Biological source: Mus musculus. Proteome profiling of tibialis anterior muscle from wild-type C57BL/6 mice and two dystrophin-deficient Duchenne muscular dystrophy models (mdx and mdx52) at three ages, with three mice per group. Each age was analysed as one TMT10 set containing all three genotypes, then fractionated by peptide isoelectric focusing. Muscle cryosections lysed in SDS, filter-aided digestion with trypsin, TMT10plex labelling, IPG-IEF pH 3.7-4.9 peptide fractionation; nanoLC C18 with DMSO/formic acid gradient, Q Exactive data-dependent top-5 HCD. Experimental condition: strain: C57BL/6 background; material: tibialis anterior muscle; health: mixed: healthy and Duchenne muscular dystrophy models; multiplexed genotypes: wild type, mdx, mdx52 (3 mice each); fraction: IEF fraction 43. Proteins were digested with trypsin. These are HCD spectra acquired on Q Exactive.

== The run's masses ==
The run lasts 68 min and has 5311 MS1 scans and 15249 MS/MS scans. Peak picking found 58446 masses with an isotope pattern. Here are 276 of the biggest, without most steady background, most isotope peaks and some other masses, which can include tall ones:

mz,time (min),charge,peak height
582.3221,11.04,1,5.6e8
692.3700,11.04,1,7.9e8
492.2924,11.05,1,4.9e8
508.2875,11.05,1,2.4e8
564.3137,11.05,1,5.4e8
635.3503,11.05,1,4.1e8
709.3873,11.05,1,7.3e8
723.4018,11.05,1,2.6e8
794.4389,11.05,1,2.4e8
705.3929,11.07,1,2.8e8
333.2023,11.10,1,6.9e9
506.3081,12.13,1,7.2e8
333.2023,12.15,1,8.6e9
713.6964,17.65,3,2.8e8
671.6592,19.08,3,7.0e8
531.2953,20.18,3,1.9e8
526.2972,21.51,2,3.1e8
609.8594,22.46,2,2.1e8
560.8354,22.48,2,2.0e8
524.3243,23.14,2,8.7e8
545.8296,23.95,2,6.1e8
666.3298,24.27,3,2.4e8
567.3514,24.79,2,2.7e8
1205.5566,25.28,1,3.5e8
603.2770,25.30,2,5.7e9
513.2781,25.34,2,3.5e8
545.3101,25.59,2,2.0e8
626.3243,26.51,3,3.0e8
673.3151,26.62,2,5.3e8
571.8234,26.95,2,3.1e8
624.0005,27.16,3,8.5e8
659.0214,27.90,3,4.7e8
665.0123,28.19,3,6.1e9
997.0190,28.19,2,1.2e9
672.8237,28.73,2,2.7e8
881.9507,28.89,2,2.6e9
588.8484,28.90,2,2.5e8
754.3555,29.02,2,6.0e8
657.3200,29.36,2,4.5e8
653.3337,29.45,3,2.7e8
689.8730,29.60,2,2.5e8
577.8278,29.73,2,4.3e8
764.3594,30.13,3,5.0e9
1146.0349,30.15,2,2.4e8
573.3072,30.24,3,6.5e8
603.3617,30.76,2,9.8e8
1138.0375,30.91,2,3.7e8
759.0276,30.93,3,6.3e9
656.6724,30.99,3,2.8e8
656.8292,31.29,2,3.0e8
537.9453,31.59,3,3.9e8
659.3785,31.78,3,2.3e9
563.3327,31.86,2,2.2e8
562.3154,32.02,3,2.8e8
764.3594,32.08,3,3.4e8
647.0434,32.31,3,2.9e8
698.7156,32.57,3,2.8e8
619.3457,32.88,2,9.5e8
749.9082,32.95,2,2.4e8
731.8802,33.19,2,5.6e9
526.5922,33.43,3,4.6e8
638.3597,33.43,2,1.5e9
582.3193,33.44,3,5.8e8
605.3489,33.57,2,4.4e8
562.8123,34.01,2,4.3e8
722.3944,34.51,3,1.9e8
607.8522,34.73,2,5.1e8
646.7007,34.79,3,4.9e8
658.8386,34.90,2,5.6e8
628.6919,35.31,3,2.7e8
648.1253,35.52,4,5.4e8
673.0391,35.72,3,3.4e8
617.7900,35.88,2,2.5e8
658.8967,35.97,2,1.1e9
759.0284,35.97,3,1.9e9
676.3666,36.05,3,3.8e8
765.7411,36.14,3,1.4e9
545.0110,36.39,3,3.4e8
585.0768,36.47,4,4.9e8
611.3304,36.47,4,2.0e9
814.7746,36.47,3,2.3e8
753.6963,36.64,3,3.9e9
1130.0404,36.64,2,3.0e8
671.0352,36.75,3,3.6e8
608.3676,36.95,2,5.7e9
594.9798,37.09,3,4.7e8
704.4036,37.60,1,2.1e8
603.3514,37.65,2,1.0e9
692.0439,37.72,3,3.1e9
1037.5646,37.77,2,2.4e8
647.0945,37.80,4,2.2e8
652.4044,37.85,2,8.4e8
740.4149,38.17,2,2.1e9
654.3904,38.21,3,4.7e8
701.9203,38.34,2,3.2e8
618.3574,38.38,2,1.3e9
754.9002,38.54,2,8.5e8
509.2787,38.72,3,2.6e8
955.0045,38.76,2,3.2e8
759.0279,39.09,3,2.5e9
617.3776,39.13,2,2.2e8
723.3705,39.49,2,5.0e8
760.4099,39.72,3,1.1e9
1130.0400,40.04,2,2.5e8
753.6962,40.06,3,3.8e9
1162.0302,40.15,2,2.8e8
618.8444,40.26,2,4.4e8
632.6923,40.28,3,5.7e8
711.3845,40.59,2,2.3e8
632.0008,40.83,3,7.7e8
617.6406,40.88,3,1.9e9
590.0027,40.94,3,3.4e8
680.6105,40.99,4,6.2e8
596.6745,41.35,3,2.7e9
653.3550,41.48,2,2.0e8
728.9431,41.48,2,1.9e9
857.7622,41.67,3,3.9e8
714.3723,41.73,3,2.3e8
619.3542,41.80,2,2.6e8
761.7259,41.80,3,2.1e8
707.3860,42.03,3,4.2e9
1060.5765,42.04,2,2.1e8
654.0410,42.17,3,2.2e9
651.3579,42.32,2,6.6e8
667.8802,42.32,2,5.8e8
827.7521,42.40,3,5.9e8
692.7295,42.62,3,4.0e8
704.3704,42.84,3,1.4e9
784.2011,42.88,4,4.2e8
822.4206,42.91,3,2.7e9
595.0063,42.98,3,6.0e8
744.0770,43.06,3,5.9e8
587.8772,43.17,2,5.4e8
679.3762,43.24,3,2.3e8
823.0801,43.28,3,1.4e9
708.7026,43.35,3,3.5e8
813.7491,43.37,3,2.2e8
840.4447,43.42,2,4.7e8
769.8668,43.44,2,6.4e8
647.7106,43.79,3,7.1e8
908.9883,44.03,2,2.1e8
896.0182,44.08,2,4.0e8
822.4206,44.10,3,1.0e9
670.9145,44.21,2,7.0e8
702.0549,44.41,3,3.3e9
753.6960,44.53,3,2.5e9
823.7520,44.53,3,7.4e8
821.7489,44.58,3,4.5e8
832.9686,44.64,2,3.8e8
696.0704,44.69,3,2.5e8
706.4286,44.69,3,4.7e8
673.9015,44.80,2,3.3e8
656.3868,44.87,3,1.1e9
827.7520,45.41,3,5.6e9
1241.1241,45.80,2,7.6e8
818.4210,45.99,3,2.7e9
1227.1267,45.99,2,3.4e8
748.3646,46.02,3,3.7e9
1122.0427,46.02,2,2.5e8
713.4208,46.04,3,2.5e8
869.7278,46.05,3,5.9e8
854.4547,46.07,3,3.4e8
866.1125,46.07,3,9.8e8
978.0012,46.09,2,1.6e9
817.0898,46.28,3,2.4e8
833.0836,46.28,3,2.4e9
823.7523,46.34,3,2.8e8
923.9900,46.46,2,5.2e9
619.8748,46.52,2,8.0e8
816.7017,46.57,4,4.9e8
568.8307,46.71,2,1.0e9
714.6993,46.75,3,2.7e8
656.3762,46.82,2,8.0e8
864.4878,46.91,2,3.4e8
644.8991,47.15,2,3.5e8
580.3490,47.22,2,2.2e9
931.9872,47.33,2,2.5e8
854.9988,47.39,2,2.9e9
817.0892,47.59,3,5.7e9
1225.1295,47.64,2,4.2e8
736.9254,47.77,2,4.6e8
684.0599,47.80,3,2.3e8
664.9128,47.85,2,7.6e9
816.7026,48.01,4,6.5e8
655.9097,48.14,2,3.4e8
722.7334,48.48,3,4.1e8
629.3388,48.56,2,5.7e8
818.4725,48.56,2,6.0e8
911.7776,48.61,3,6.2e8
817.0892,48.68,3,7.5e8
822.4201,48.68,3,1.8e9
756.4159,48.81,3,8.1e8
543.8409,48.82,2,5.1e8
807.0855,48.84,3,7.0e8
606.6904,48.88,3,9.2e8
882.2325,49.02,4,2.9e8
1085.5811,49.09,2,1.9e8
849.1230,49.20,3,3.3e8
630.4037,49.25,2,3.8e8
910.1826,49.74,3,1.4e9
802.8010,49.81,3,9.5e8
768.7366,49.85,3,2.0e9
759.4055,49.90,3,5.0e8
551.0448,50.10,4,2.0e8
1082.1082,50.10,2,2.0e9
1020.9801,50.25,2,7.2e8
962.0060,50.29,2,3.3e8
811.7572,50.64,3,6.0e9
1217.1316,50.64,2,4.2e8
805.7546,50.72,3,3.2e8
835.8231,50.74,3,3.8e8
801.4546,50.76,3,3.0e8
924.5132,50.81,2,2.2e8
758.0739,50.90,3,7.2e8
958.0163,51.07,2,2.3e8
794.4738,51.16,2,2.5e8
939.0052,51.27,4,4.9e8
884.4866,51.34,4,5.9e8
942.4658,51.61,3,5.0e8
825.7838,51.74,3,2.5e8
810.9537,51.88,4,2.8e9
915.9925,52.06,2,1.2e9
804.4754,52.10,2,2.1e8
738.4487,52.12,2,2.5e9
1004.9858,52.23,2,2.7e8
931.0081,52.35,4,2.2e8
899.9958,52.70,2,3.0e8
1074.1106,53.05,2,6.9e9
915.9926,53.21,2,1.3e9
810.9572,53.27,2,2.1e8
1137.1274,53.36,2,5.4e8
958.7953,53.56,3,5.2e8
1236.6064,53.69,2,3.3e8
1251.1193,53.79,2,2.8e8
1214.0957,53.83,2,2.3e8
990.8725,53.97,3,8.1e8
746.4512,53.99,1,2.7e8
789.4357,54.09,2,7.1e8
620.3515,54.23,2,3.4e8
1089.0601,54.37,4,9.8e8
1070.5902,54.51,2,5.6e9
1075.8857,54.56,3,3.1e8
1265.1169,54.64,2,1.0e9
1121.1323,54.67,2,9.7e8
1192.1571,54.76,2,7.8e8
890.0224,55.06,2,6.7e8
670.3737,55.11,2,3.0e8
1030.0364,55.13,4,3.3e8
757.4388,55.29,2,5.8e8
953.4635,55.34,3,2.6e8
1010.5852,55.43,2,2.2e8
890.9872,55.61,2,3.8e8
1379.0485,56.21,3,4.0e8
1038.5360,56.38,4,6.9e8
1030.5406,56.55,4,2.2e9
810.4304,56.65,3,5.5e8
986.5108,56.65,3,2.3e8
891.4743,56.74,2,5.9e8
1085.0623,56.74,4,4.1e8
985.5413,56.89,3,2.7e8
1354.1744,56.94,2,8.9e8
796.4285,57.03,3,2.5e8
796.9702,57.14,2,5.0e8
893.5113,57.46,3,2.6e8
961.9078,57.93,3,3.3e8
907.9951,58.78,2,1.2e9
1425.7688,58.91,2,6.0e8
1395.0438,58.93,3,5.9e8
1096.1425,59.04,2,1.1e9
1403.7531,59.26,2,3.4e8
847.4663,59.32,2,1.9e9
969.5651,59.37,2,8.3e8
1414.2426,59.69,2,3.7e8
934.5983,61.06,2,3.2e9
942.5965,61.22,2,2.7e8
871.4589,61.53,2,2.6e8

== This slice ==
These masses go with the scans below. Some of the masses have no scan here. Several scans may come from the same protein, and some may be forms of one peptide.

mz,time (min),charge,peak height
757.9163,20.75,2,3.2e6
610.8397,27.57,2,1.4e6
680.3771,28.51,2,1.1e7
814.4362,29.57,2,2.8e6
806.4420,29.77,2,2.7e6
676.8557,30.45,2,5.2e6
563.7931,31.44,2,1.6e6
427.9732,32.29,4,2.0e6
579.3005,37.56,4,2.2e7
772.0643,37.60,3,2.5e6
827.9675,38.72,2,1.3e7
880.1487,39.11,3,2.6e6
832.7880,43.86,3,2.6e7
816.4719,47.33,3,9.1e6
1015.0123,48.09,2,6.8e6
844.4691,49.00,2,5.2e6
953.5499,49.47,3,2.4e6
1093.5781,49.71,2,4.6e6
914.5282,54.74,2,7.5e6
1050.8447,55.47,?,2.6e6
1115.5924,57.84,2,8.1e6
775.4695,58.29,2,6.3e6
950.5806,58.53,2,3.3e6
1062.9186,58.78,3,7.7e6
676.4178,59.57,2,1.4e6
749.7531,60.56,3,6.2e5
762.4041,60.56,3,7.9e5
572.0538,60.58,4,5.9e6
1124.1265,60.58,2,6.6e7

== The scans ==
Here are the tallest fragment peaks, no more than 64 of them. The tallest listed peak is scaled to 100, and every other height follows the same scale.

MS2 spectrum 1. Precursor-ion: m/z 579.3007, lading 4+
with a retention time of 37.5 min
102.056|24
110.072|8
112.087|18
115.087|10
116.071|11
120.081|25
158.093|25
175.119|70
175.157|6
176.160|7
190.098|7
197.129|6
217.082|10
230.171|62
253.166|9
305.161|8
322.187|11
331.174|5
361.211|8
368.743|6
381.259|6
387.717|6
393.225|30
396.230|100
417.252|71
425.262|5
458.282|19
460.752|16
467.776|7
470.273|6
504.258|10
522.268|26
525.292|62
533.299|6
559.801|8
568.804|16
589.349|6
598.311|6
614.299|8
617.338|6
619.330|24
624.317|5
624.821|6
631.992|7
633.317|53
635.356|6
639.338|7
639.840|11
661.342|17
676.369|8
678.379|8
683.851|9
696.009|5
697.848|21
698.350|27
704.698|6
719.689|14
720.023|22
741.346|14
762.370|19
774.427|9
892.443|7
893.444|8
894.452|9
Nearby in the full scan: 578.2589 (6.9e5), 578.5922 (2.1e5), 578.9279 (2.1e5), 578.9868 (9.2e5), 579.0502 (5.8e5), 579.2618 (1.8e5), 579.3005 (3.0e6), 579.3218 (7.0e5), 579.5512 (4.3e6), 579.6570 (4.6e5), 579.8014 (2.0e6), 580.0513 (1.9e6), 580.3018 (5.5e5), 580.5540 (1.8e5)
Ranked matches:
#1 [TMT6plex]-MK[TMT6plex]DTDSEEEIREAFR, near certain
Protein: Calmodulin-1 (Calm1, P0DP26) (or a close relative)
What each peak is: 102.056 [immonium E]; 112.087 [immonium R-NH3]; 120.081 [immonium F]; 158.093 [y1-NH3]; 175.119 [y1]; 217.082 [int. DT]; 230.171 [whole tag]; 305.161 [y2-NH3]; 322.187 [y2]; 331.174 [y5-NH3++]; 361.211 [b1]; 387.717 [y6-NH3++]; 393.225 [y3]; 396.230 [y6++]; 417.252 [b3++]; 460.752 [y7++]; 467.776 [b4++]; 470.273 [int. IREA]; 504.258 [y4-H2O]; 522.268 [y4]; 525.292 [b5++]; 559.801 [b6-H2O++]; 568.804 [b6++]; 598.311 [b11+++]; 624.317 [b7-H2O++]; 624.821 [b7-H2O++ 13C]; 661.342 [y5-NH3]; 697.848 [b8++]; 698.350 [b8++ 13C]; 741.346 [y12++]; 762.370 [b9++]; 774.427 [y6-NH3]

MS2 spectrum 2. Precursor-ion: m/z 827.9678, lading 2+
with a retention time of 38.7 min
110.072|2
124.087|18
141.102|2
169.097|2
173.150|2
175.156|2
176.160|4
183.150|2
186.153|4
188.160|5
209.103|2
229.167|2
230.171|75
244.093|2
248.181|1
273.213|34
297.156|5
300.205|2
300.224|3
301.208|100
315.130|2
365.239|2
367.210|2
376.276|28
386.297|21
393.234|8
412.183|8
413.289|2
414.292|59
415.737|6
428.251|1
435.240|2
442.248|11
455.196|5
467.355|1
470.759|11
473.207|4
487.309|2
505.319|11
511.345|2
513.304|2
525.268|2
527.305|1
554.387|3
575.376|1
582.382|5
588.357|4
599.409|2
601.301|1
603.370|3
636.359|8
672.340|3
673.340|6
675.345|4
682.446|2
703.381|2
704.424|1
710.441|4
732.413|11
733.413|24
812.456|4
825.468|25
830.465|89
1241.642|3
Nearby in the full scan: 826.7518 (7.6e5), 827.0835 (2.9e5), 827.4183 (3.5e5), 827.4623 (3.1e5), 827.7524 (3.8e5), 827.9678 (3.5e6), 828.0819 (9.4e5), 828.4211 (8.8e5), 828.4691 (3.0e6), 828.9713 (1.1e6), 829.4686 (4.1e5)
Ranked matches:
#1 [TMT6plex]-ALPAQDPPMEK[TMT6plex], near certain
Protein: Heat shock protein beta-7 (Hspb7, P35385)
What each peak is: 141.102 [int. PA-CO]; 169.097 [int. PA]; 230.171 [whole tag]; 244.093 [int. QD]; 273.213 [a1]; 297.156 [int. PAQ]; 301.208 [b1]; 315.130 [int. AQD]; 376.276 [y1]; 386.297 [a2]; 412.183 [int. PAQD]; 414.292 [b2]; 415.737 [y5++]; 455.196 [int. PPME]; 487.309 [y2-H2O]; 505.319 [y2]; 511.345 [b3]; 554.387 [a4]; 582.382 [b4]; 636.359 [y3]; 682.446 [a5]; 710.441 [b5]; 733.413 [y4]; 812.456 [y5-H2O]; 825.468 [b6]; 830.465 [y5]; 1241.642 [y9]

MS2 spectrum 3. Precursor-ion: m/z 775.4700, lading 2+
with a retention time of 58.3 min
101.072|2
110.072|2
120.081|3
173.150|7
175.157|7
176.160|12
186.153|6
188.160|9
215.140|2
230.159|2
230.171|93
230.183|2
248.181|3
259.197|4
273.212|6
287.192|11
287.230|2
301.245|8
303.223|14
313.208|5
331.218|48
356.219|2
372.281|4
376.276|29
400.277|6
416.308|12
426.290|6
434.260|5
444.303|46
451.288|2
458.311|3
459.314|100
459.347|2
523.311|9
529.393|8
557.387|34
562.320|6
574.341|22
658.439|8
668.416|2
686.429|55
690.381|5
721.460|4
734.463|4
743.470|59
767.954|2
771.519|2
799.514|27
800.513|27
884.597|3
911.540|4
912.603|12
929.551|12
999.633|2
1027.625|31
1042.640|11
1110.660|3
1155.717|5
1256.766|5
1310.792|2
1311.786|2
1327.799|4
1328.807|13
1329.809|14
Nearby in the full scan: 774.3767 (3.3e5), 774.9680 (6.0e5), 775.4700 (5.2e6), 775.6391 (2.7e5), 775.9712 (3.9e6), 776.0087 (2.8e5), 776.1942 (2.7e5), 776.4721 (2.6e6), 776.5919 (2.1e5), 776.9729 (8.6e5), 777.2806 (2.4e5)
Ranked matches:
#1 [TMT6plex]-TLLELLDM[Oxidation]K[TMT6plex], near certain
Protein: Uridine-cytidine kinase-like 1 (Uckl1, Q91YL3)
What each peak is: 230.171 [whole tag]; 303.223 [a1]; 331.218 [b1]; 356.219 [int. LLE]; 376.276 [y1]; 416.308 [a2]; 426.290 [b2-H2O]; 444.303 [b2]; 459.314 [y2-CH4SO]; 523.311 [y2]; 529.393 [a3]; 557.387 [b3]; 574.341 [y3-CH4SO]; 658.439 [a4]; 668.416 [b4-H2O]; 686.429 [b4]; 743.470 [precursor-CH4SO++]; 771.519 [a5]; 799.514 [b5]; 800.513 [y5-CH4SO]; 884.597 [a6]; 912.603 [b6]; 929.551 [y6-CH4SO]; 999.633 [a7]; 1027.625 [b7]; 1042.640 [y7-CH4SO]; 1110.660 [b8-CH4SO]; 1155.717 [y8-CH4SO]

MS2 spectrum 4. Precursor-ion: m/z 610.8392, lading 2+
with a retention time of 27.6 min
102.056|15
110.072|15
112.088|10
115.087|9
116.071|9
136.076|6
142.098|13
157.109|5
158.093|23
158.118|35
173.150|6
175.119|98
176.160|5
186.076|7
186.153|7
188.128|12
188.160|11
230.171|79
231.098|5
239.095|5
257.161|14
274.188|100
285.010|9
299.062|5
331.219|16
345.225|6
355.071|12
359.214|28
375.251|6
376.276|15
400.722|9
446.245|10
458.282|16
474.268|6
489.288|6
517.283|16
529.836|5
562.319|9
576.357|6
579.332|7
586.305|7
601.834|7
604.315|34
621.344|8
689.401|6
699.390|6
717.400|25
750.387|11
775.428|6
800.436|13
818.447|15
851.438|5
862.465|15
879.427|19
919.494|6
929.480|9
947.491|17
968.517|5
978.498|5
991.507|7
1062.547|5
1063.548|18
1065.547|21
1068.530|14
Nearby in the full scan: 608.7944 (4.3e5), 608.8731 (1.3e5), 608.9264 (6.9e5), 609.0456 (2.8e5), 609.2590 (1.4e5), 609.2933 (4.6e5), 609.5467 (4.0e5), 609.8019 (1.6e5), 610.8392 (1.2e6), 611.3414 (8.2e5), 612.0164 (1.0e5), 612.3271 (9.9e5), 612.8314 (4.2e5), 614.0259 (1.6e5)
Ranked matches:
#1 [TMT6plex]-ESASLTEVR, near certain
Protein: Alpha-actinin-2 (Actn2, Q9JI91)
What each peak is: 102.056 [immonium E]; 112.088 [immonium R-NH3]; 157.109 [y1-H2O]; 158.093 [y1-NH3]; 175.119 [y1]; 230.171 [whole tag]; 231.098 [int. TE]; 257.161 [y2-NH3]; 274.188 [y2]; 331.219 [a1]; 359.214 [b1]; 446.245 [b2]; 489.288 [a3]; 517.283 [b3]; 586.305 [b4-H2O]; 601.834 [precursor-H2O++]; 604.315 [b4]; 689.401 [a5]; 699.390 [b5-H2O]; 717.400 [b5]; 775.428 [y7]; 800.436 [b6-H2O]; 818.447 [b6]; 862.465 [y8]; 919.494 [a7]; 929.480 [b7-H2O]; 947.491 [b7]

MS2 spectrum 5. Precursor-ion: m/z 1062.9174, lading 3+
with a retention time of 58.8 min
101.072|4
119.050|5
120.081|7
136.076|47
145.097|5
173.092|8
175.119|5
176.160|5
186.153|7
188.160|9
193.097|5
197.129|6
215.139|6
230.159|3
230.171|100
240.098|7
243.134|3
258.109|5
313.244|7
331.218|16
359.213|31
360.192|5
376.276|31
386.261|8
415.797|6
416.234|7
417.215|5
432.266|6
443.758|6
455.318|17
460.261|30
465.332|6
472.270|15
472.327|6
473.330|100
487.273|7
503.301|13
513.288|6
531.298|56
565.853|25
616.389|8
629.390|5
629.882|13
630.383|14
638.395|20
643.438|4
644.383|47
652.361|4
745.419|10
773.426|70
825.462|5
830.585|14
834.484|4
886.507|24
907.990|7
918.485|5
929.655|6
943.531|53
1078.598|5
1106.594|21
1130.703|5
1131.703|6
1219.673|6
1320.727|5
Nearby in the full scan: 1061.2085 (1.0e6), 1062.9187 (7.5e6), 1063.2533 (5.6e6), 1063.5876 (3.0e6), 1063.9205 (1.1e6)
Ranked matches:
#1 [TMT6plex]-ETAIELGYLTAEQFDEW[Dioxidation]VK[TMT6plex]PK[TMT6plex], very likely
Protein: Fumarate hydratase, mitochondrial (Fh, P97807)
What each peak is: 101.072 [immonium Q]; 120.081 [immonium F]; 136.076 [immonium Y]; 145.097 [int. TA-CO]; 173.092 [int. TA]; 197.129 [int. LT-H2O]; 215.139 [int. LT]; 230.171 [whole tag]; 240.098 [int. EQ-H2O]; 243.134 [int. IE]; 258.109 [int. EQ]; 331.218 [a1]; 359.213 [b1]; 376.276 [y1]; 415.797 [y3++]; 432.266 [a2]; 455.318 [y2-H2O]; 460.261 [b2]; 465.332 [y4++]; 473.330 [y2]; 503.301 [a3]; 513.288 [b3-H2O]; 531.298 [b3]; 565.853 [y5-NH3++]; 616.389 [a4]; 629.882 [y6-H2O++]; 630.383 [y6-H2O++ 13C]; 644.383 [b4]; 773.426 [b5]; 830.585 [y3]; 886.507 [b6]; 929.655 [y4]; 943.531 [b7]; 1078.598 [a8]; 1106.594 [b8]; 1130.703 [y5-NH3]; 1131.703 [y5-NH3 13C]; 1219.673 [b9]; 1320.727 [b10]

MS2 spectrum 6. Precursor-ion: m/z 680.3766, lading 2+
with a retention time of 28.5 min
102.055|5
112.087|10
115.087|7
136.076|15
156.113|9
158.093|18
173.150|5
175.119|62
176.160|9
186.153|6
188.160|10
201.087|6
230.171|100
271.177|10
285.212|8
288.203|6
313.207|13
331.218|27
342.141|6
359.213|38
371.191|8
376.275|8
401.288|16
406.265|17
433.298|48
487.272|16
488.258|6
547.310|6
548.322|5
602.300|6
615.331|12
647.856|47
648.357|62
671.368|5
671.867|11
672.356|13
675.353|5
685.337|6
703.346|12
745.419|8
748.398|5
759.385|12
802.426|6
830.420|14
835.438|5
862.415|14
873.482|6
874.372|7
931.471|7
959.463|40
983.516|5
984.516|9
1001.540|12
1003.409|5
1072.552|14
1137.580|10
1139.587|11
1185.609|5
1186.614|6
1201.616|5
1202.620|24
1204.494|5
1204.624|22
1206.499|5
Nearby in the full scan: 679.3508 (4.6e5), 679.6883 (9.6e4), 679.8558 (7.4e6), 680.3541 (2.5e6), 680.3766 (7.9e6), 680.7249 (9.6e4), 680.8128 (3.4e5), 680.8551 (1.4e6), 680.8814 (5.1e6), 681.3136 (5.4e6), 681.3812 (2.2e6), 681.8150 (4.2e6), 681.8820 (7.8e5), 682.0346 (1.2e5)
Ranked matches:
#1 [TMT6plex]-EQQGSAELLR, near certain
Protein: MKIAA0225 protein (Nup205, Q6ZQG1)
What each peak is: 102.055 [immonium E]; 112.087 [immonium R-NH3]; 158.093 [y1-NH3]; 175.119 [y1]; 230.171 [whole tag]; 271.177 [y2-NH3]; 288.203 [y2]; 331.218 [a1]; 359.213 [b1]; 401.288 [y3]; 487.272 [b2]; 615.331 [b3]; 671.368 [precursor-H2O++]; 671.867 [precursor-NH3++]; 672.356 [b4]; 745.419 [y7]; 759.385 [b5]; 802.426 [a6]; 830.420 [b6]; 873.482 [y8]; 931.471 [a7]; 959.463 [b7]; 984.516 [y9-NH3]; 1001.540 [y9]; 1072.552 [b8]

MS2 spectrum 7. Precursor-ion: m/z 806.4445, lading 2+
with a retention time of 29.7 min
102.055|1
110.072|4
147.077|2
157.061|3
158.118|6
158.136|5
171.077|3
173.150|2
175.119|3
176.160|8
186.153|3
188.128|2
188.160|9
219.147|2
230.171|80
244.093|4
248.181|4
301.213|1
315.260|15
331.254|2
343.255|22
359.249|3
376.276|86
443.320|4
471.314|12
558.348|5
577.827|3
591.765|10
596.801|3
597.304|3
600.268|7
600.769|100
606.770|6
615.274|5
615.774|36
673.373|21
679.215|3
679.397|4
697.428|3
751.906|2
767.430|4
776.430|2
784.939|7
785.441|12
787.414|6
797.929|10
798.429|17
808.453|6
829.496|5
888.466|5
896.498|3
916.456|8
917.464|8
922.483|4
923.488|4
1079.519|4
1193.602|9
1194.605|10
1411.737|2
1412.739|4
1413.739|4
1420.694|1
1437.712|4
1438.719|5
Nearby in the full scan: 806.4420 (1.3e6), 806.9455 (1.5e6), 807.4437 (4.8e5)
Ranked matches:
#1 [TMT6plex]-LQSDNEYRK[TMT6plex] selected as M+1, very likely
Protein: Nebulin-related-anchoring protein (Nrap, Q80XB4)
What each peak is: 102.055 [immonium E]; 230.171 [whole tag]; 315.260 [a1]; 343.255 [b1]; 359.249 [y1-NH3]; 376.276 [y1]; 443.320 [a2]; 471.314 [b2]; 558.348 [b3]; 673.373 [b4]; 787.414 [b5]; 888.466 [a6]; 916.456 [b6]; 917.464 [b6 13C]; 1079.519 [b7]

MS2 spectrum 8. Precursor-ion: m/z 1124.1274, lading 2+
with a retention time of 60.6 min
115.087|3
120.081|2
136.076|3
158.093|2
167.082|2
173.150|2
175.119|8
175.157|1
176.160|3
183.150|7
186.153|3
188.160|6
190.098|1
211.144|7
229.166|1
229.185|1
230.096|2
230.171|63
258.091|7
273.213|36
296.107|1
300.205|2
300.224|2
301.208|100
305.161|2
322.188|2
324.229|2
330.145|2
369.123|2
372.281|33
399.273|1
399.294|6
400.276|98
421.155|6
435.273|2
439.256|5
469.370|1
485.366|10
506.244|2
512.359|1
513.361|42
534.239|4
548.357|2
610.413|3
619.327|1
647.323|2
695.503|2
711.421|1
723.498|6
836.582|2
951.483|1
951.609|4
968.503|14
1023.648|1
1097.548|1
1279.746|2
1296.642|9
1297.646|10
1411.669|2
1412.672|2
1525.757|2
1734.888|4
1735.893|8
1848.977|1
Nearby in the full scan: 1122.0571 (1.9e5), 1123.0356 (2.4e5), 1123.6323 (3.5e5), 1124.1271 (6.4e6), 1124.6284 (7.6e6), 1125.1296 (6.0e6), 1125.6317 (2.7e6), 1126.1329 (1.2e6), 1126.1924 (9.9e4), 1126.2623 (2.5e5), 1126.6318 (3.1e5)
Ranked matches:
#1 [TMT6plex]-AVLPLLDAQEPC[Carbamidomethyl]YLLFR, near certain
Protein: Twinfilin-2 (Twf2, Q9Z0P5)
What each peak is: 120.081 [immonium F]; 136.076 [immonium Y]; 158.093 [y1-NH3]; 175.119 [y1]; 183.150 [int. LP-CO]; 211.144 [int. LP]; 230.096 [int. PC[Carbamidomethyl]-CO]; 230.171 [whole tag]; 258.091 [int. PC[Carbamidomethyl]]; 273.213 [a1]; 301.208 [b1]; 305.161 [y2-NH3]; 322.188 [y2]; 324.229 [int. LPL]; 372.281 [a2]; 400.276 [b2]; 421.155 [int. PC[Carbamidomethyl]Y]; 435.273 [y3]; 439.256 [int. PLLD]; 485.366 [a3]; 513.361 [b3]; 534.239 [int. PC[Carbamidomethyl]YL]; 548.357 [y4]; 610.413 [b4]; 647.323 [int. PC[Carbamidomethyl]YLL]; 695.503 [a5]; 711.421 [y5]; 723.498 [b5]; 836.582 [b6]; 951.483 [y7-NH3]; 951.609 [b7]; 968.503 [y7]; 1097.548 [y8]; 1279.746 [b10]; 1296.642 [y10]; 1297.646 [y10 13C]; 1411.669 [y11]; 1412.672 [y11 13C]; 1734.888 [y14]; 1735.893 [y14 13C]

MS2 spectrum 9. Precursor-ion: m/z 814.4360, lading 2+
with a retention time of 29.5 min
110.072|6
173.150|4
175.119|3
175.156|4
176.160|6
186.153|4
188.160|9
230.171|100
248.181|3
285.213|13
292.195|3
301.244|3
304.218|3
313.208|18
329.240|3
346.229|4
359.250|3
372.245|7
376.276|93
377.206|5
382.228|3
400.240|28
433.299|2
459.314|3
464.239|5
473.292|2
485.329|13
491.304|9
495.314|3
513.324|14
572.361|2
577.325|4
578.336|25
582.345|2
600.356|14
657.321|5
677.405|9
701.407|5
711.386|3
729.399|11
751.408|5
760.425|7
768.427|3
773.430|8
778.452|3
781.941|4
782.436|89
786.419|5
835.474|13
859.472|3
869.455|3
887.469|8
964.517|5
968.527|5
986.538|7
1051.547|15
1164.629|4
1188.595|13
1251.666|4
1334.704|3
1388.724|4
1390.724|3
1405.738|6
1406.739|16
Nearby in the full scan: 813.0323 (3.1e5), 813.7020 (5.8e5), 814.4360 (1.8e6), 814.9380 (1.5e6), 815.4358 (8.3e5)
Ranked matches:
#1 [TMT6plex]-M[Oxidation]SISEGTVSDK[TMT6plex], near certain
Protein: Microtubule-associated protein 1B (Map1b, P14873)
What each peak is: 230.171 [whole tag]; 359.250 [y1-NH3]; 376.276 [y1]; 377.206 [b1]; 400.240 [b2-CH4SO]; 464.239 [b2]; 473.292 [y2-H2O]; 491.304 [y2]; 513.324 [b3-CH4SO]; 577.325 [b3]; 578.336 [y3]; 600.356 [b4-CH4SO]; 677.405 [y4]; 729.399 [b5-CH4SO]; 778.452 [y5]; 782.436 [precursor-CH4SO++]; 786.419 [b6-CH4SO]; 835.474 [y6]; 887.469 [b7-CH4SO]; 964.517 [y7]; 986.538 [b8-CH4SO]; 1051.547 [y8]; 1164.629 [y9]; 1188.595 [b10-CH4SO]; 1251.666 [y10]

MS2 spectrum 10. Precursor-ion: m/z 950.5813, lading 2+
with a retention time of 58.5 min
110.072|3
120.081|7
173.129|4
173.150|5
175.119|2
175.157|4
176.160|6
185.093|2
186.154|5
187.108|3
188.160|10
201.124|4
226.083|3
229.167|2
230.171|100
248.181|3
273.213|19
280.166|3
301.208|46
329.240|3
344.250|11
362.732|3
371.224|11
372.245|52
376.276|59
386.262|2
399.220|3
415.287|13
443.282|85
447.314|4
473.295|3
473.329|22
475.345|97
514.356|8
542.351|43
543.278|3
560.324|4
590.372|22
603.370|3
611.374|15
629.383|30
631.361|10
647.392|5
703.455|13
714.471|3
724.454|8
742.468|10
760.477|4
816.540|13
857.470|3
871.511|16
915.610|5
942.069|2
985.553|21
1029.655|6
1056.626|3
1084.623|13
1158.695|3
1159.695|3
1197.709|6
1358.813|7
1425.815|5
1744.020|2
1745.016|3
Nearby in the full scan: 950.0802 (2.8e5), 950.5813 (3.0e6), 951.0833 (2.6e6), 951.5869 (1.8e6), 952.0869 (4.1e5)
Ranked matches:
#1 [TMT6plex]-AAAVSLENVLLDVK[TMT6plex], near certain
Protein: Formin-like protein 2 (Fmnl2, A2APV2) (or a close relative)
What each peak is: 173.129 [int. SL-CO]; 187.108 [int. VS]; 201.124 [int. SL]; 230.171 [whole tag]; 273.213 [a1]; 301.208 [b1]; 344.250 [a2]; 372.245 [b2]; 376.276 [y1]; 415.287 [a3]; 443.282 [b3]; 475.345 [y2]; 514.356 [a4]; 542.351 [b4]; 590.372 [y3]; 611.374 [b5-H2O]; 629.383 [b5]; 703.455 [y4]; 714.471 [a6]; 724.454 [b6-H2O]; 742.468 [b6]; 816.540 [y5]; 871.511 [b7]; 915.610 [y6]; 942.069 [precursor-NH3++]; 985.553 [b8]; 1029.655 [y7]; 1056.626 [a9]; 1084.623 [b9]; 1158.695 [y8]; 1159.695 [y8 13C]; 1197.709 [b10]; 1358.813 [y10]; 1425.815 [b12]

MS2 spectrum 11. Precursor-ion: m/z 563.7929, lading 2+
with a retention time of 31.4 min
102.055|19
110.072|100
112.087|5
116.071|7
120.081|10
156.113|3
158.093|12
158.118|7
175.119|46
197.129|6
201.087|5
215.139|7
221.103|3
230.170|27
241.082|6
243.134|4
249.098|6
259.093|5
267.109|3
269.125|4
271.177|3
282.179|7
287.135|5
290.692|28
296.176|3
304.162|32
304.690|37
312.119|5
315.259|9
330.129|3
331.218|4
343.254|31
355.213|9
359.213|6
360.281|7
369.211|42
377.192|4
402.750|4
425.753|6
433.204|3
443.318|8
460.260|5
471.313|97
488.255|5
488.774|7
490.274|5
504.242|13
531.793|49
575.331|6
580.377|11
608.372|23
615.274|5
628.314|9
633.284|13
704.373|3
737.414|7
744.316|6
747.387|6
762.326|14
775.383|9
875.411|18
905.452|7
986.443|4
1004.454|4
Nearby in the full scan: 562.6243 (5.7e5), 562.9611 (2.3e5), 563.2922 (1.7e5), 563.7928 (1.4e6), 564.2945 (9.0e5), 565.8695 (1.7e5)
Ranked matches: unassigned

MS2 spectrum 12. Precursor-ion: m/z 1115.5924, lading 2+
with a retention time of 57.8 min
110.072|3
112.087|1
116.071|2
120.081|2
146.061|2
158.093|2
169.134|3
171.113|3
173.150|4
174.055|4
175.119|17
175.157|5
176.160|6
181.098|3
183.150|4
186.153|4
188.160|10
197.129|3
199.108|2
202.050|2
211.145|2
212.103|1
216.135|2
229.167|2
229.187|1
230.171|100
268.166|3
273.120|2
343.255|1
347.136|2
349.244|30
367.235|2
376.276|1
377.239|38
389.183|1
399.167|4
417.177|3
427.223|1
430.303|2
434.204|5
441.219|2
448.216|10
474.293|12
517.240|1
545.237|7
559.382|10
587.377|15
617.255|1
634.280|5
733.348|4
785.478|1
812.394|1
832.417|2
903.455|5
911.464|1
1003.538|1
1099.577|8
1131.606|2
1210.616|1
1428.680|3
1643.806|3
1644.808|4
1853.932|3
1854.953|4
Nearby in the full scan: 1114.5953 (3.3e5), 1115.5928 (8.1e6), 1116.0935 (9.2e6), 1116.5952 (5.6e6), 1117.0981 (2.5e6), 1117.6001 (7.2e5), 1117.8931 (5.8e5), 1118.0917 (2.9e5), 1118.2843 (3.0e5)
Ranked matches:
#1 [TMT6plex]-FPLPTW[Dioxidation]QPVAVVGEGTDR, very likely
Protein: Adenine nucleotide translocase lysine N-methyltransferase (Antkmt, Q501J2)
What each peak is: 112.087 [immonium R-NH3]; 120.081 [immonium F]; 158.093 [y1-NH3]; 169.134 [int. PV-CO]; 171.113 [int. VA]; 175.119 [y1]; 181.098 [int. PT-H2O]; 183.150 [int. PL-CO]; 197.129 [int. PV]; 199.108 [int. PT]; 211.145 [int. PL]; 230.171 [whole tag]; 268.166 [int. PVA]; 273.120 [y2-NH3]; 347.136 [int. W[Dioxidation]Q]; 349.244 [a1]; 367.235 [int. PVAV]; 377.239 [b1]; 399.167 [int. PTW[Dioxidation]-H2O]; 417.177 [int. PTW[Dioxidation]]; 448.216 [y4]; 474.293 [b2]; 545.237 [int. PTW[Dioxidation]Q]; 559.382 [a3]; 587.377 [b3]; 617.255 [y6-NH3]; 634.280 [y6]; 733.348 [y7]; 785.478 [b5]; 832.417 [y8]; 903.455 [y9]; 1099.577 [y11]; 1131.606 [b7]; 1210.616 [y12-NH3]; 1428.680 [y13-NH3]; 1643.806 [y15]; 1644.808 [y15 13C]; 1853.932 [y17]

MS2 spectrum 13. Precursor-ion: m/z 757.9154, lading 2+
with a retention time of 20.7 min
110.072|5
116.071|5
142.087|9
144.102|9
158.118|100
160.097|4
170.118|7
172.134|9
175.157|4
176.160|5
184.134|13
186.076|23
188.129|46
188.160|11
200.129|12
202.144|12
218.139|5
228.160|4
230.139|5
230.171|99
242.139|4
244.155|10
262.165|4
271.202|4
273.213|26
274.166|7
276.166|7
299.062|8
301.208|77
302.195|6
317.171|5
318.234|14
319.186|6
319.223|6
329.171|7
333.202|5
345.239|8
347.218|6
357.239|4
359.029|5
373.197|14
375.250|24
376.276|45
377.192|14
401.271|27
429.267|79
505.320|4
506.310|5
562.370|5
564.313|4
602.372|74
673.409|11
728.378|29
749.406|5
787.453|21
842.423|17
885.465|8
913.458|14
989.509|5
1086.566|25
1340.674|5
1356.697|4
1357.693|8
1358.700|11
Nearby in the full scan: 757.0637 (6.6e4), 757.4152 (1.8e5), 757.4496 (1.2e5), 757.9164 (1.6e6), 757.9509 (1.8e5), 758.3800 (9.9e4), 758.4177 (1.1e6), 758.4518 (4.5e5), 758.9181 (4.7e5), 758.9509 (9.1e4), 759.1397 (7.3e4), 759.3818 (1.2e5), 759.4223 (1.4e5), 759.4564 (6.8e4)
Ranked matches:
#1 [TMT6plex]-AQPSDNAPEK[TMT6plex], near certain
Protein: Myc box-dependent-interacting protein 1 (Bin1, O08539)
What each peak is: 230.171 [whole tag]; 273.213 [a1]; 301.208 [b1]; 376.276 [y1]; 401.271 [a2]; 429.267 [b2]; 505.320 [y2]; 602.372 [y3]; 673.409 [y4]; 728.378 [b5]; 749.406 [precursor-NH3++]; 787.453 [y5]; 842.423 [b6]; 885.465 [a7]; 913.458 [b7]; 989.509 [y7]; 1086.566 [y8]

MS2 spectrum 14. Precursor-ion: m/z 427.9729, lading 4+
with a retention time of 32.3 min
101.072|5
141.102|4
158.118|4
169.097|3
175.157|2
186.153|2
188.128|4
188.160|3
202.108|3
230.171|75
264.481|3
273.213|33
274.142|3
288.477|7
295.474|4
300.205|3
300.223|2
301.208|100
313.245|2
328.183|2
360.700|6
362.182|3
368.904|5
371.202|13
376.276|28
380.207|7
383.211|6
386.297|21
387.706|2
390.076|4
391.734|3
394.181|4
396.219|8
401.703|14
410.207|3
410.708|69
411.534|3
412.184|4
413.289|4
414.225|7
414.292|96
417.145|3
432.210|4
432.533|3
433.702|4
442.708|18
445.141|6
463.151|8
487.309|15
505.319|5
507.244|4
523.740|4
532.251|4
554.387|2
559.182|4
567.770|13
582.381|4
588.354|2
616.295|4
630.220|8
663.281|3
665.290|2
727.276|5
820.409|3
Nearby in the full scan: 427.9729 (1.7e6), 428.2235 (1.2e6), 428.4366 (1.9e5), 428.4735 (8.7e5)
Relative to scan 2, this peptide measures about 53.94 Da heavier. The peaks in common include that scan's b1, b2, b4 and y1. Shifted by that mass, divided by the ion's charge: that scan's y5++ to 442.708.
Ranked matches:
#1 [TMT6plex]-ALPAQDPPM[Oxidation]EK[TMT6plex] + a calcium ion in place of two protons (+37.947 Da) (site open), very likely
Protein: Heat shock protein beta-7 (Hspb7, P35385)
What each peak is: 101.072 [immonium Q]; 141.102 [int. PA-CO]; 169.097 [int. PA]; 230.171 [whole tag]; 273.213 [a1]; 301.208 [b1]; 362.182 [y4-CH4SO++]; 376.276 [y1]; 386.297 [a2]; 394.181 [y4++]; 410.708 [y5-CH4SO++]; 412.184 [int. PAQD]; 414.292 [b2]; 433.702 [y5-H2O++]; 442.708 [y5++]; 554.387 [a4]; 582.381 [b4]; 820.409 [y5-CH4SO]

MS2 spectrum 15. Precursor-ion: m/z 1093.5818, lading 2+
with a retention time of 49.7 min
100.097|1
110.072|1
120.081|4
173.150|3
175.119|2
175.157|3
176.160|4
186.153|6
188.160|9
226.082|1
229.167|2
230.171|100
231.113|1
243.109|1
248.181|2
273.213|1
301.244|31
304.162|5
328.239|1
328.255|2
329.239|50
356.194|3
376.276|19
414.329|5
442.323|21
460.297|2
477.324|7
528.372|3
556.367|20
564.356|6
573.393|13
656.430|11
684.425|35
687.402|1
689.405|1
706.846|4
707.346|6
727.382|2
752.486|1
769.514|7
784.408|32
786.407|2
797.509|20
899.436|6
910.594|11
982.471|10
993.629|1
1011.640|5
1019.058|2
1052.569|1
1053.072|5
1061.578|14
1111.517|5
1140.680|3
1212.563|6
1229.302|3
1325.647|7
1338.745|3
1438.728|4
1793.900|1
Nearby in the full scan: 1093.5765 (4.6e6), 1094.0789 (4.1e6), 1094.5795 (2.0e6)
Ranked matches:
#1 [TMT6plex]-VINQILTEM[Oxidation]DGM[Dioxidation]STK[TMT6plex], very likely
Protein: Transitional endoplasmic reticulum ATPase (Vcp, Q01853)
What each peak is: 230.171 [whole tag]; 243.109 [int. NQ]; 301.244 [a1]; 329.239 [b1]; 356.194 [int. INQ]; 376.276 [y1]; 414.329 [a2]; 442.323 [b2]; 460.297 [y2-NH3]; 477.324 [y2]; 528.372 [a3]; 556.367 [b3]; 564.356 [y3]; 656.430 [a4]; 684.425 [b4]; 727.382 [y4]; 769.514 [a5]; 784.408 [y5]; 797.509 [b5]; 899.436 [y6]; 910.594 [b6]; 982.471 [y7-CH4SO]; 993.629 [b7-H2O]; 1011.640 [b7]; 1061.578 [precursor-CH4SO++]; 1111.517 [y8-CH4SO]; 1140.680 [b8]; 1212.563 [y9-CH4SO]; 1325.647 [y10-CH4SO]; 1338.745 [b10-CH4SO]; 1438.728 [y11-CH4SO]

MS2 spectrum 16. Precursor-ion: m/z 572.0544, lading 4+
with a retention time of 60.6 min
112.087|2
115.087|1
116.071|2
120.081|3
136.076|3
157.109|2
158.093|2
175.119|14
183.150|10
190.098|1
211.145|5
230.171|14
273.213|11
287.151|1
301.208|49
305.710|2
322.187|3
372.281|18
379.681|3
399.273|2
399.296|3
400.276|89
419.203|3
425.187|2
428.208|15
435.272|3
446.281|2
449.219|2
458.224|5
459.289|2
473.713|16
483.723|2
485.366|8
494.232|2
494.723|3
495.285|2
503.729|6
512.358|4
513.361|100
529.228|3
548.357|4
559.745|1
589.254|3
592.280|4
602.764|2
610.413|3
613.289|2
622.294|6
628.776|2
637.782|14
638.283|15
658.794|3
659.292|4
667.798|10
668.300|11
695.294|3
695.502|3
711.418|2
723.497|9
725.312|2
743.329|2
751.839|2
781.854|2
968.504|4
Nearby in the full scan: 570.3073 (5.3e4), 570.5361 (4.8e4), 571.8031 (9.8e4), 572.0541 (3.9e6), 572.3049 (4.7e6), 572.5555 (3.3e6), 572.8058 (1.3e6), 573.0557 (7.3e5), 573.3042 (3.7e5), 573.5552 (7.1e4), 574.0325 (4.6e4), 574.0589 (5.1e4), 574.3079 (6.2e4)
Against scan 8, this peptide measures about 37.95 Da heavier. Shared peaks include scan 8's b4, b5, y1, y2, y3, y4, y5 and y7.
Ranked matches:
#1 [TMT6plex]-AVLPLLDAQEPC[Carbamidomethyl]YLLFR and a calcium ion in place of two protons (+37.947 Da), position not fixed by the fragments, very likely
Protein: Twinfilin-2 (Twf2, Q9Z0P5)
What each peak is: 112.087 [immonium R-NH3]; 120.081 [immonium F]; 136.076 [immonium Y]; 157.109 [y1-H2O]; 158.093 [y1-NH3]; 175.119 [y1]; 183.150 [int. LP-CO]; 211.145 [int. LP]; 230.171 [whole tag]; 273.213 [a1]; 301.208 [b1]; 322.187 [y2]; 372.281 [a2]; 400.276 [b2]; 435.272 [y3]; 485.366 [a3]; 513.361 [b3]; 548.357 [y4]; 610.413 [b4]; 695.502 [a5]; 711.418 [y5]; 723.497 [b5]; 725.312 [y11++]; 781.854 [y12++]; 968.504 [y7]

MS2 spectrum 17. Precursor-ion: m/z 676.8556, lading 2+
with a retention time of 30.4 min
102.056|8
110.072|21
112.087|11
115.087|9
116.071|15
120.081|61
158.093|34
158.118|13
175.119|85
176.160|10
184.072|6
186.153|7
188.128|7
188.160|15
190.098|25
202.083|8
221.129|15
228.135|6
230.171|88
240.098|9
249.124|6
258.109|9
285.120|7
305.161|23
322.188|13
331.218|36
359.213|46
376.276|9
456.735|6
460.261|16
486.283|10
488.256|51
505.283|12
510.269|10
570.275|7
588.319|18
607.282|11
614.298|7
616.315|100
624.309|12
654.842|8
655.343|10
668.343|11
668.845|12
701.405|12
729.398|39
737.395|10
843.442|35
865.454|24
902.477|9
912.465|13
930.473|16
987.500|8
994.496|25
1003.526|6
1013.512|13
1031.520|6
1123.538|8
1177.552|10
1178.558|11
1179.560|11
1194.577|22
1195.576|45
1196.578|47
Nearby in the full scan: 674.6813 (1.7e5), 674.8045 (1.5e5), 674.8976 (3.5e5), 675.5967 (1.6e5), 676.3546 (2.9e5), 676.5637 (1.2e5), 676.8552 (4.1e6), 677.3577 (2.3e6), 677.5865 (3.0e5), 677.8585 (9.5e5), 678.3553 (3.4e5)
Ranked matches:
#1 [TMT6plex]-EEQINSTFR, near certain
Protein: HC protein (HC, A0A0C6E3V3)
What each peak is: 102.056 [immonium E]; 112.087 [immonium R-NH3]; 120.081 [immonium F]; 158.093 [y1-NH3]; 175.119 [y1]; 184.072 [int. NS-H2O]; 202.083 [int. NS]; 221.129 [int. TF-CO]; 228.135 [int. IN]; 230.171 [whole tag]; 240.098 [int. EQ-H2O]; 249.124 [int. TF]; 258.109 [int. EQ]; 305.161 [y2-NH3]; 322.188 [y2]; 331.218 [a1]; 359.213 [b1]; 460.261 [a2]; 488.256 [b2]; 510.269 [y4]; 588.319 [a3]; 607.282 [y5-NH3]; 616.315 [b3]; 624.309 [y5]; 668.343 [precursor-NH3++]; 668.845 [precursor-NH3++ 13C]; 701.405 [a4]; 729.398 [b4]; 737.395 [y6]; 843.442 [b5]; 865.454 [y7]; 902.477 [a6]; 912.465 [b6-H2O]; 930.473 [b6]; 994.496 [y8]; 1003.526 [a7]; 1013.512 [b7-H2O]; 1031.520 [b7]

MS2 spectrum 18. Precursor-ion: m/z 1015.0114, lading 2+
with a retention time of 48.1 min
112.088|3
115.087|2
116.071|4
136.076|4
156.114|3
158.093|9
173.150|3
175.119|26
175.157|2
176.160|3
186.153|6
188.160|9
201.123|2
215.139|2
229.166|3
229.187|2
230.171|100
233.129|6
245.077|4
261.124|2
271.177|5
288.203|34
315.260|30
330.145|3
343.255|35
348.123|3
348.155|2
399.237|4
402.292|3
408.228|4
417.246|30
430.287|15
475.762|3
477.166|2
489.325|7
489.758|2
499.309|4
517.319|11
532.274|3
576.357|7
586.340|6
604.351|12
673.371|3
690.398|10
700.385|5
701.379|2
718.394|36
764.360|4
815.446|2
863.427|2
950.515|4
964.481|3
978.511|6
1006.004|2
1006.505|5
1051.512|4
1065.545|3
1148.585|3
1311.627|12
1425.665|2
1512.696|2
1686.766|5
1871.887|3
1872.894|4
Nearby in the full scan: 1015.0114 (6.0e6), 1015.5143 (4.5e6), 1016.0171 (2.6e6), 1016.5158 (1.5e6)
Ranked matches:
#1 [TMT6plex]-ISSSNPYSTVTMDELR, near certain
Protein: Alpha-actinin-2 (Actn2, Q9JI91)
What each peak is: 112.088 [immonium R-NH3]; 136.076 [immonium Y]; 158.093 [y1-NH3]; 175.119 [y1]; 201.123 [int. TV]; 230.171 [whole tag]; 233.129 [int. PY-CO]; 245.077 [int. DE]; 261.124 [int. PY]; 271.177 [y2-NH3]; 288.203 [y2]; 315.260 [a1]; 330.145 [int. PYS-H2O]; 343.255 [b1]; 348.123 [int. TMD]; 348.155 [int. PYS]; 399.237 [y3-H2O]; 402.292 [a2]; 417.246 [y3]; 430.287 [b2]; 477.166 [int. TMDE]; 489.325 [a3]; 499.309 [b3-H2O]; 517.319 [b3]; 532.274 [y4]; 576.357 [a4]; 586.340 [b4-H2O]; 604.351 [b4]; 690.398 [a5]; 700.385 [b5-H2O]; 718.394 [b5]; 764.360 [y6]; 815.446 [b6]; 863.427 [y7]; 950.515 [a7]; 964.481 [y8]; 978.511 [b7]; 1006.004 [precursor-H2O++]; 1006.505 [precursor-NH3++]; 1051.512 [y9]; 1065.545 [b8]; 1148.585 [b9-H2O]; 1311.627 [y11]; 1425.665 [y12]; 1512.696 [y13]; 1686.766 [y15]

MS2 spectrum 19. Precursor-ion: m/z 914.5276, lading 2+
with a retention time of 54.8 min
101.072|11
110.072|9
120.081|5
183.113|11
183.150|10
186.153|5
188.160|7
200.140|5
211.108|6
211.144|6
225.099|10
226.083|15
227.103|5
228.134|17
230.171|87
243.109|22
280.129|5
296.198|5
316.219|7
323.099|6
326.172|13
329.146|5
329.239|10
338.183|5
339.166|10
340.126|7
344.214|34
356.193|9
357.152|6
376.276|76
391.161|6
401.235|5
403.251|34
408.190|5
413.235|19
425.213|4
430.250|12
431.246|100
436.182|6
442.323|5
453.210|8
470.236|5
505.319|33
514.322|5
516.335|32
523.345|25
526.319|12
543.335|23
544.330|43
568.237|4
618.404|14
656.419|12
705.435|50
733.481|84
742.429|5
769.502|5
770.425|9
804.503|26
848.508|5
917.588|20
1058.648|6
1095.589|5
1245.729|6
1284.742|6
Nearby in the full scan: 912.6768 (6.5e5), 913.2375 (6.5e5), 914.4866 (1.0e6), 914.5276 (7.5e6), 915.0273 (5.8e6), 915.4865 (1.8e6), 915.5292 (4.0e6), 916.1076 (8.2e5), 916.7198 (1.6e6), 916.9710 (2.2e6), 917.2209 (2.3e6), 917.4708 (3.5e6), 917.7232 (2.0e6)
Ranked matches:
#1 LNQNLNDVLVSLEK[TMT6plex], near certain
Protein: Myc box-dependent-interacting protein 1 (Bin1, O08539)
What each peak is: 101.072 [immonium Q]; 200.140 [a2]; 211.108 [b2-NH3]; 228.134 [b2]; 230.171 [whole tag]; 329.146 [int. NDV]; 338.183 [b3-H2O]; 339.166 [b3-NH3]; 356.193 [b3]; 357.152 [int. NQN]; 376.276 [y1]; 453.210 [b4-NH3]; 470.236 [b4]; 505.319 [y2]; 618.404 [y3]; 705.435 [y4]; 804.503 [y5]; 917.588 [y6]; 1245.729 [y9]

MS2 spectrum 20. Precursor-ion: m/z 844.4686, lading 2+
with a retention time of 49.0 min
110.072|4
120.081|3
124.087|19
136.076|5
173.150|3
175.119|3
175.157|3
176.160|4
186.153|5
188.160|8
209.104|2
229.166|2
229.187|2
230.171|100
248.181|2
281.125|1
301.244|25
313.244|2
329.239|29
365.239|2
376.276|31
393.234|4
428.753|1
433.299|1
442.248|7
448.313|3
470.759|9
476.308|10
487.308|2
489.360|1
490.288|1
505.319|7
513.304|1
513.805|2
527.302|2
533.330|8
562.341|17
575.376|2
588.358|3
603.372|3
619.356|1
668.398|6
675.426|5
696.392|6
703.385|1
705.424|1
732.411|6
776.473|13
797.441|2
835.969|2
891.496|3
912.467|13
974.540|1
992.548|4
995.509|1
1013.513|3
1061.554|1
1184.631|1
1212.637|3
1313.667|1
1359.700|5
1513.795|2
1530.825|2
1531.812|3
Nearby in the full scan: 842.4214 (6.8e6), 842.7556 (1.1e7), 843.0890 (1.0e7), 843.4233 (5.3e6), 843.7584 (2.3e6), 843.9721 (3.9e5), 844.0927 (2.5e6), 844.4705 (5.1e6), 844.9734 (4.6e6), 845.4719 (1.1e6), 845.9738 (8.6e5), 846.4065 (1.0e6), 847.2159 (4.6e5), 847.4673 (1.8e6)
Ranked matches:
#1 [TMT6plex]-VFGYTDTLGEK[TMT6plex], near certain
Protein: UPF0415 protein C7orf25 homolog (Q91WD4)
What each peak is: 120.081 [immonium F]; 136.076 [immonium Y]; 230.171 [whole tag]; 301.244 [a1]; 329.239 [b1]; 376.276 [y1]; 448.313 [a2]; 476.308 [b2]; 487.308 [y2-H2O]; 505.319 [y2]; 533.330 [b3]; 562.341 [y3]; 668.398 [a4]; 675.426 [y4]; 696.392 [b4]; 776.473 [y5]; 797.441 [b5]; 891.496 [y6]; 912.467 [b6]; 974.540 [y7-H2O]; 992.548 [y7]; 995.509 [b7-H2O]; 1013.513 [b7]; 1212.637 [y9]; 1359.700 [y10]

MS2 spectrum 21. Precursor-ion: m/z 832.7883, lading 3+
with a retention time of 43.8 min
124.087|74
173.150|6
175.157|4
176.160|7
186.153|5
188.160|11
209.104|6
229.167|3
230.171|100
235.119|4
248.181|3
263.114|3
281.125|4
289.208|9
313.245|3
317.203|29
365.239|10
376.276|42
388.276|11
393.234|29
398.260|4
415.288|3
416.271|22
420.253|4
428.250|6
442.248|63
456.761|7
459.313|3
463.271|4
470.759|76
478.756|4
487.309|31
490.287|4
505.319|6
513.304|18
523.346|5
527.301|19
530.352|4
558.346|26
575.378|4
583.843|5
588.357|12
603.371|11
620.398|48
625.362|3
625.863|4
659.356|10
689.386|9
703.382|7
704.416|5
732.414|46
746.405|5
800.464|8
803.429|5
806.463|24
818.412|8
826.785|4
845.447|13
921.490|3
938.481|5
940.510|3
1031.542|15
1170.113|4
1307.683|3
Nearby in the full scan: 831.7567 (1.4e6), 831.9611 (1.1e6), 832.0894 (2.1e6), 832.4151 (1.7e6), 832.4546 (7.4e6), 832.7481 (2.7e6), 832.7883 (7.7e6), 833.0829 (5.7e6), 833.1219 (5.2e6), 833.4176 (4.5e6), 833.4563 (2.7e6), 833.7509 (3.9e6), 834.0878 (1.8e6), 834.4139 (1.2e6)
Ranked matches:
#1 [TMT6plex]-SVAAMGGIDGK[TMT6plex]EDGEPFK[TMT6plex] selected as M+1, near certain
Protein: Nebulin-related-anchoring protein (Nrap, Q80XB4)
What each peak is: 230.171 [whole tag]; 289.208 [a1]; 317.203 [b1]; 376.276 [y1]; 388.276 [a2]; 398.260 [b2-H2O]; 416.271 [b2]; 459.313 [a3]; 487.309 [b3]; 523.346 [y2]; 530.352 [a4]; 558.346 [b4]; 603.371 [y3-NH3]; 620.398 [y3]; 659.356 [int. DGK[TMT6plex]E]; 689.386 [b5]; 732.414 [y4-NH3]; 746.405 [b6]; 803.429 [b7]; 806.463 [y5]; 826.785 [precursor-NH3+++]; 845.447 [b13++]; 921.490 [y6]; 938.481 [b15++]; 1031.542 [b9]

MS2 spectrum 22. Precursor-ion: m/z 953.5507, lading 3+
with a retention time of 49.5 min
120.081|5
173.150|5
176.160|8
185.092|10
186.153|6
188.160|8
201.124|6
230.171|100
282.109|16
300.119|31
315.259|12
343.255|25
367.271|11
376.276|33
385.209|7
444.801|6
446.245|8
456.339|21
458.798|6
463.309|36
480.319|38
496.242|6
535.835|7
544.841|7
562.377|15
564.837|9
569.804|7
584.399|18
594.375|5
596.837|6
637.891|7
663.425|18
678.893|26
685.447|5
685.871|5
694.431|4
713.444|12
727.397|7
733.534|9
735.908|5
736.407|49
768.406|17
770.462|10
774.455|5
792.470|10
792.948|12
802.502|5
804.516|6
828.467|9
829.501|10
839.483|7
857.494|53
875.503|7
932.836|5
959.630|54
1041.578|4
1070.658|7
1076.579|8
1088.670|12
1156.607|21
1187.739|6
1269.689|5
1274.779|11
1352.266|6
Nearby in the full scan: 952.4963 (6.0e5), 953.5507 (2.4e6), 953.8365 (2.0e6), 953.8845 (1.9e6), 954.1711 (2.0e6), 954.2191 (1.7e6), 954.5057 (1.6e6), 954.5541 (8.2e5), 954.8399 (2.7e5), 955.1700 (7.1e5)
Ranked matches:
#1 [TMT6plex]-LLQEGSPSDITTLSVEPEK[TMT6plex]K[TMT6plex], near certain
Protein: Nuclear receptor coactivator 1 (Ncoa1, P70365)
What each peak is: 185.092 [int. SP]; 201.124 [int. LS]; 230.171 [whole tag]; 282.109 [int. PSD-H2O]; 300.119 [int. PSD]; 315.259 [a1]; 343.255 [b1]; 367.271 [y2++]; 376.276 [y1]; 456.339 [b2]; 480.319 [y4++]; 535.835 [y5-H2O++]; 544.841 [y5++]; 584.399 [b3]; 594.375 [y6++]; 637.891 [y7++]; 685.447 [a4]; 694.431 [y8++]; 713.444 [b4]; 733.534 [y2]; 770.462 [b5]; 829.501 [a6]; 839.483 [b6-H2O]; 857.494 [b6]; 959.630 [y4]; 1041.578 [b8]; 1070.658 [y5-H2O]; 1088.670 [y5]; 1156.607 [b9]; 1187.739 [y6]; 1269.689 [b10]; 1274.779 [y7]

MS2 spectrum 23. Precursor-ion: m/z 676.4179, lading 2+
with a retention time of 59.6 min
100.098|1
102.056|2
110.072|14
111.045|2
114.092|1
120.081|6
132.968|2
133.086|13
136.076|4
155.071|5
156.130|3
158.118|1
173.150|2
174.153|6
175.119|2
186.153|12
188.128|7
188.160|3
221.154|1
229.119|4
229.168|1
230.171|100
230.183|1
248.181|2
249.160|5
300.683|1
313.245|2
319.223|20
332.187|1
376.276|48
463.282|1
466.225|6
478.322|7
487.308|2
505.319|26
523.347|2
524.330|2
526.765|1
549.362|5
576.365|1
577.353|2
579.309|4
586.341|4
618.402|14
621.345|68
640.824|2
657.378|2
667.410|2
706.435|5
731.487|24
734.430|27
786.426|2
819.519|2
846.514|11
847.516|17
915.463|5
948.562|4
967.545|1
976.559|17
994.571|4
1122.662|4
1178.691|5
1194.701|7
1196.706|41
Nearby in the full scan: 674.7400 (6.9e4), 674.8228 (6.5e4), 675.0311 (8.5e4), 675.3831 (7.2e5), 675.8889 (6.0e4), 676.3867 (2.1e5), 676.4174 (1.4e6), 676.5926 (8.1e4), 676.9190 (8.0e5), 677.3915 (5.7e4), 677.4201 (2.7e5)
Ranked matches:
#1 [TMT6plex]-LYDILEK[TMT6plex], near certain
Protein: Cyclic nucleotide-binding domain-containing protein (A0AAQ4VMQ6)
What each peak is: 102.056 [immonium E]; 136.076 [immonium Y]; 229.119 [int. DI]; 230.171 [whole tag]; 376.276 [y1]; 478.322 [a2]; 487.308 [y2-H2O]; 505.319 [y2]; 618.402 [y3]; 621.345 [b3]; 667.410 [precursor-H2O++]; 706.435 [a4]; 731.487 [y4]; 734.430 [b4]; 819.519 [a5]; 846.514 [y5]; 847.516 [b5]; 948.562 [a6]; 976.559 [b6]

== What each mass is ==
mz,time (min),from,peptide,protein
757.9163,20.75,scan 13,[TMT6plex]-AQPSDNAPEK[TMT6plex],Bin1
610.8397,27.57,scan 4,[TMT6plex]-ESASLTEVR,Actn2
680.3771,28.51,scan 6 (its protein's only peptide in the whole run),[TMT6plex]-EQQGSAELLR,Nup205 (rests on one peptide)
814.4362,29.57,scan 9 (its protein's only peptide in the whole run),[TMT6plex]-M[Oxidation]SISEGTVSDK[TMT6plex],Map1b (rests on one peptide)
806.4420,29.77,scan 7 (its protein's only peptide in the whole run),[TMT6plex]-LQSDNEYRK[TMT6plex] selected as M+1,Nrap (rests on one peptide)
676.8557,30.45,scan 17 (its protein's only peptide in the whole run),[TMT6plex]-EEQINSTFR,HC protein (A0A0C6E3V3) (rests on one peptide)
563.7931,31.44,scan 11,unknown,-
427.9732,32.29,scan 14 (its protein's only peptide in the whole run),[TMT6plex]-ALPAQDPPM[Oxidation]EK[TMT6plex] with a calcium ion in place of two protons (+37.947 Da) (unlocalised),Hspb7 (rests on one peptide)
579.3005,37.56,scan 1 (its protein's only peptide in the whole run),[TMT6plex]-MK[TMT6plex]DTDSEEEIREAFR,Calm1 (or a close relative) (rests on one peptide)
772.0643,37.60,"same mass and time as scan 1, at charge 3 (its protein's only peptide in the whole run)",[TMT6plex]-MK[TMT6plex]DTDSEEEIREAFR,Calm1 (or a close relative) (rests on one peptide)
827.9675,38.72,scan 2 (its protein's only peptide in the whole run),[TMT6plex]-ALPAQDPPMEK[TMT6plex],Hspb7 (rests on one peptide)
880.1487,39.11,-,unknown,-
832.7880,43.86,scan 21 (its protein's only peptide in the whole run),[TMT6plex]-SVAAMGGIDGK[TMT6plex]EDGEPFK[TMT6plex] selected as M+1,Nrap (rests on one peptide)
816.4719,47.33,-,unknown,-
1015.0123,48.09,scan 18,[TMT6plex]-ISSSNPYSTVTMDELR,Actn2
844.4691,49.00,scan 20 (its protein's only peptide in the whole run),[TMT6plex]-VFGYTDTLGEK[TMT6plex],UPF0415 protein C7orf25 homolog (Q91WD4) (rests on one peptide)
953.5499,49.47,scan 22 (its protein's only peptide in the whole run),[TMT6plex]-LLQEGSPSDITTLSVEPEK[TMT6plex]K[TMT6plex],Ncoa1 (rests on one peptide)
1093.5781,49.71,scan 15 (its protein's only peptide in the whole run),[TMT6plex]-VINQILTEM[Oxidation]DGM[Dioxidation]STK[TMT6plex],Vcp (rests on one peptide)
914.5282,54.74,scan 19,LNQNLNDVLVSLEK[TMT6plex],Bin1
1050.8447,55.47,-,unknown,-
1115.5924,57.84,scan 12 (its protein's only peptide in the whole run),[TMT6plex]-FPLPTW[Dioxidation]QPVAVVGEGTDR,Antkmt (rests on one peptide)
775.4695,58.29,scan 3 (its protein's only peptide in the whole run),[TMT6plex]-TLLELLDM[Oxidation]K[TMT6plex],Uckl1 (rests on one peptide)
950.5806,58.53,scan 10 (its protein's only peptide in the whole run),[TMT6plex]-AAAVSLENVLLDVK[TMT6plex],Fmnl2 (or a close relative) (rests on one peptide)
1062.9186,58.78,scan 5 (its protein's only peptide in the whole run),[TMT6plex]-ETAIELGYLTAEQFDEW[Dioxidation]VK[TMT6plex]PK[TMT6plex],Fh (rests on one peptide)
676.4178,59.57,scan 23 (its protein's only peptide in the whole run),[TMT6plex]-LYDILEK[TMT6plex],Cyclic nucleotide-binding domain-containing protein (A0AAQ4VMQ6) (rests on one peptide)
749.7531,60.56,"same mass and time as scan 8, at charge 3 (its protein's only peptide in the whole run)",[TMT6plex]-AVLPLLDAQEPC[Carbamidomethyl]YLLFR,Twf2 (rests on one peptide)
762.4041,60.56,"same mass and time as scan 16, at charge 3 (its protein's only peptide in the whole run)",[TMT6plex]-AVLPLLDAQEPC[Carbamidomethyl]YLLFR with a calcium ion in place of two protons (+37.947 Da) (unlocalised),Twf2 (rests on one peptide)
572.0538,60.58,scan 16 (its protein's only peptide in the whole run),"[TMT6plex]-AVLPLLDAQEPC[Carbamidomethyl]YLLFR, carrying a calcium ion in place of two protons (+37.947 Da) at an undetermined site",Twf2 (rests on one peptide)
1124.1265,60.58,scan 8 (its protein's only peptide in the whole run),[TMT6plex]-AVLPLLDAQEPC[Carbamidomethyl]YLLFR,Twf2 (rests on one peptide)

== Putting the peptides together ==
- Scans 4 and 18: 2 peptides of Alpha-actinin-2 (Actn2, Q9JI91). These scans cover residues 430-438 and 593-608 of its 894 residues.
- Scans 7 and 21: 2 peptides of Nebulin-related-anchoring protein (Nrap, Q80XB4). These scans cover residues 79-96 and 1580-1588 of its 1728 residues.
- Scans 13 and 19: 2 peptides of Myc box-dependent-interacting protein 1 (Bin1, O08539). These scans cover residues 259-272 and 283-292 of its 588 residues.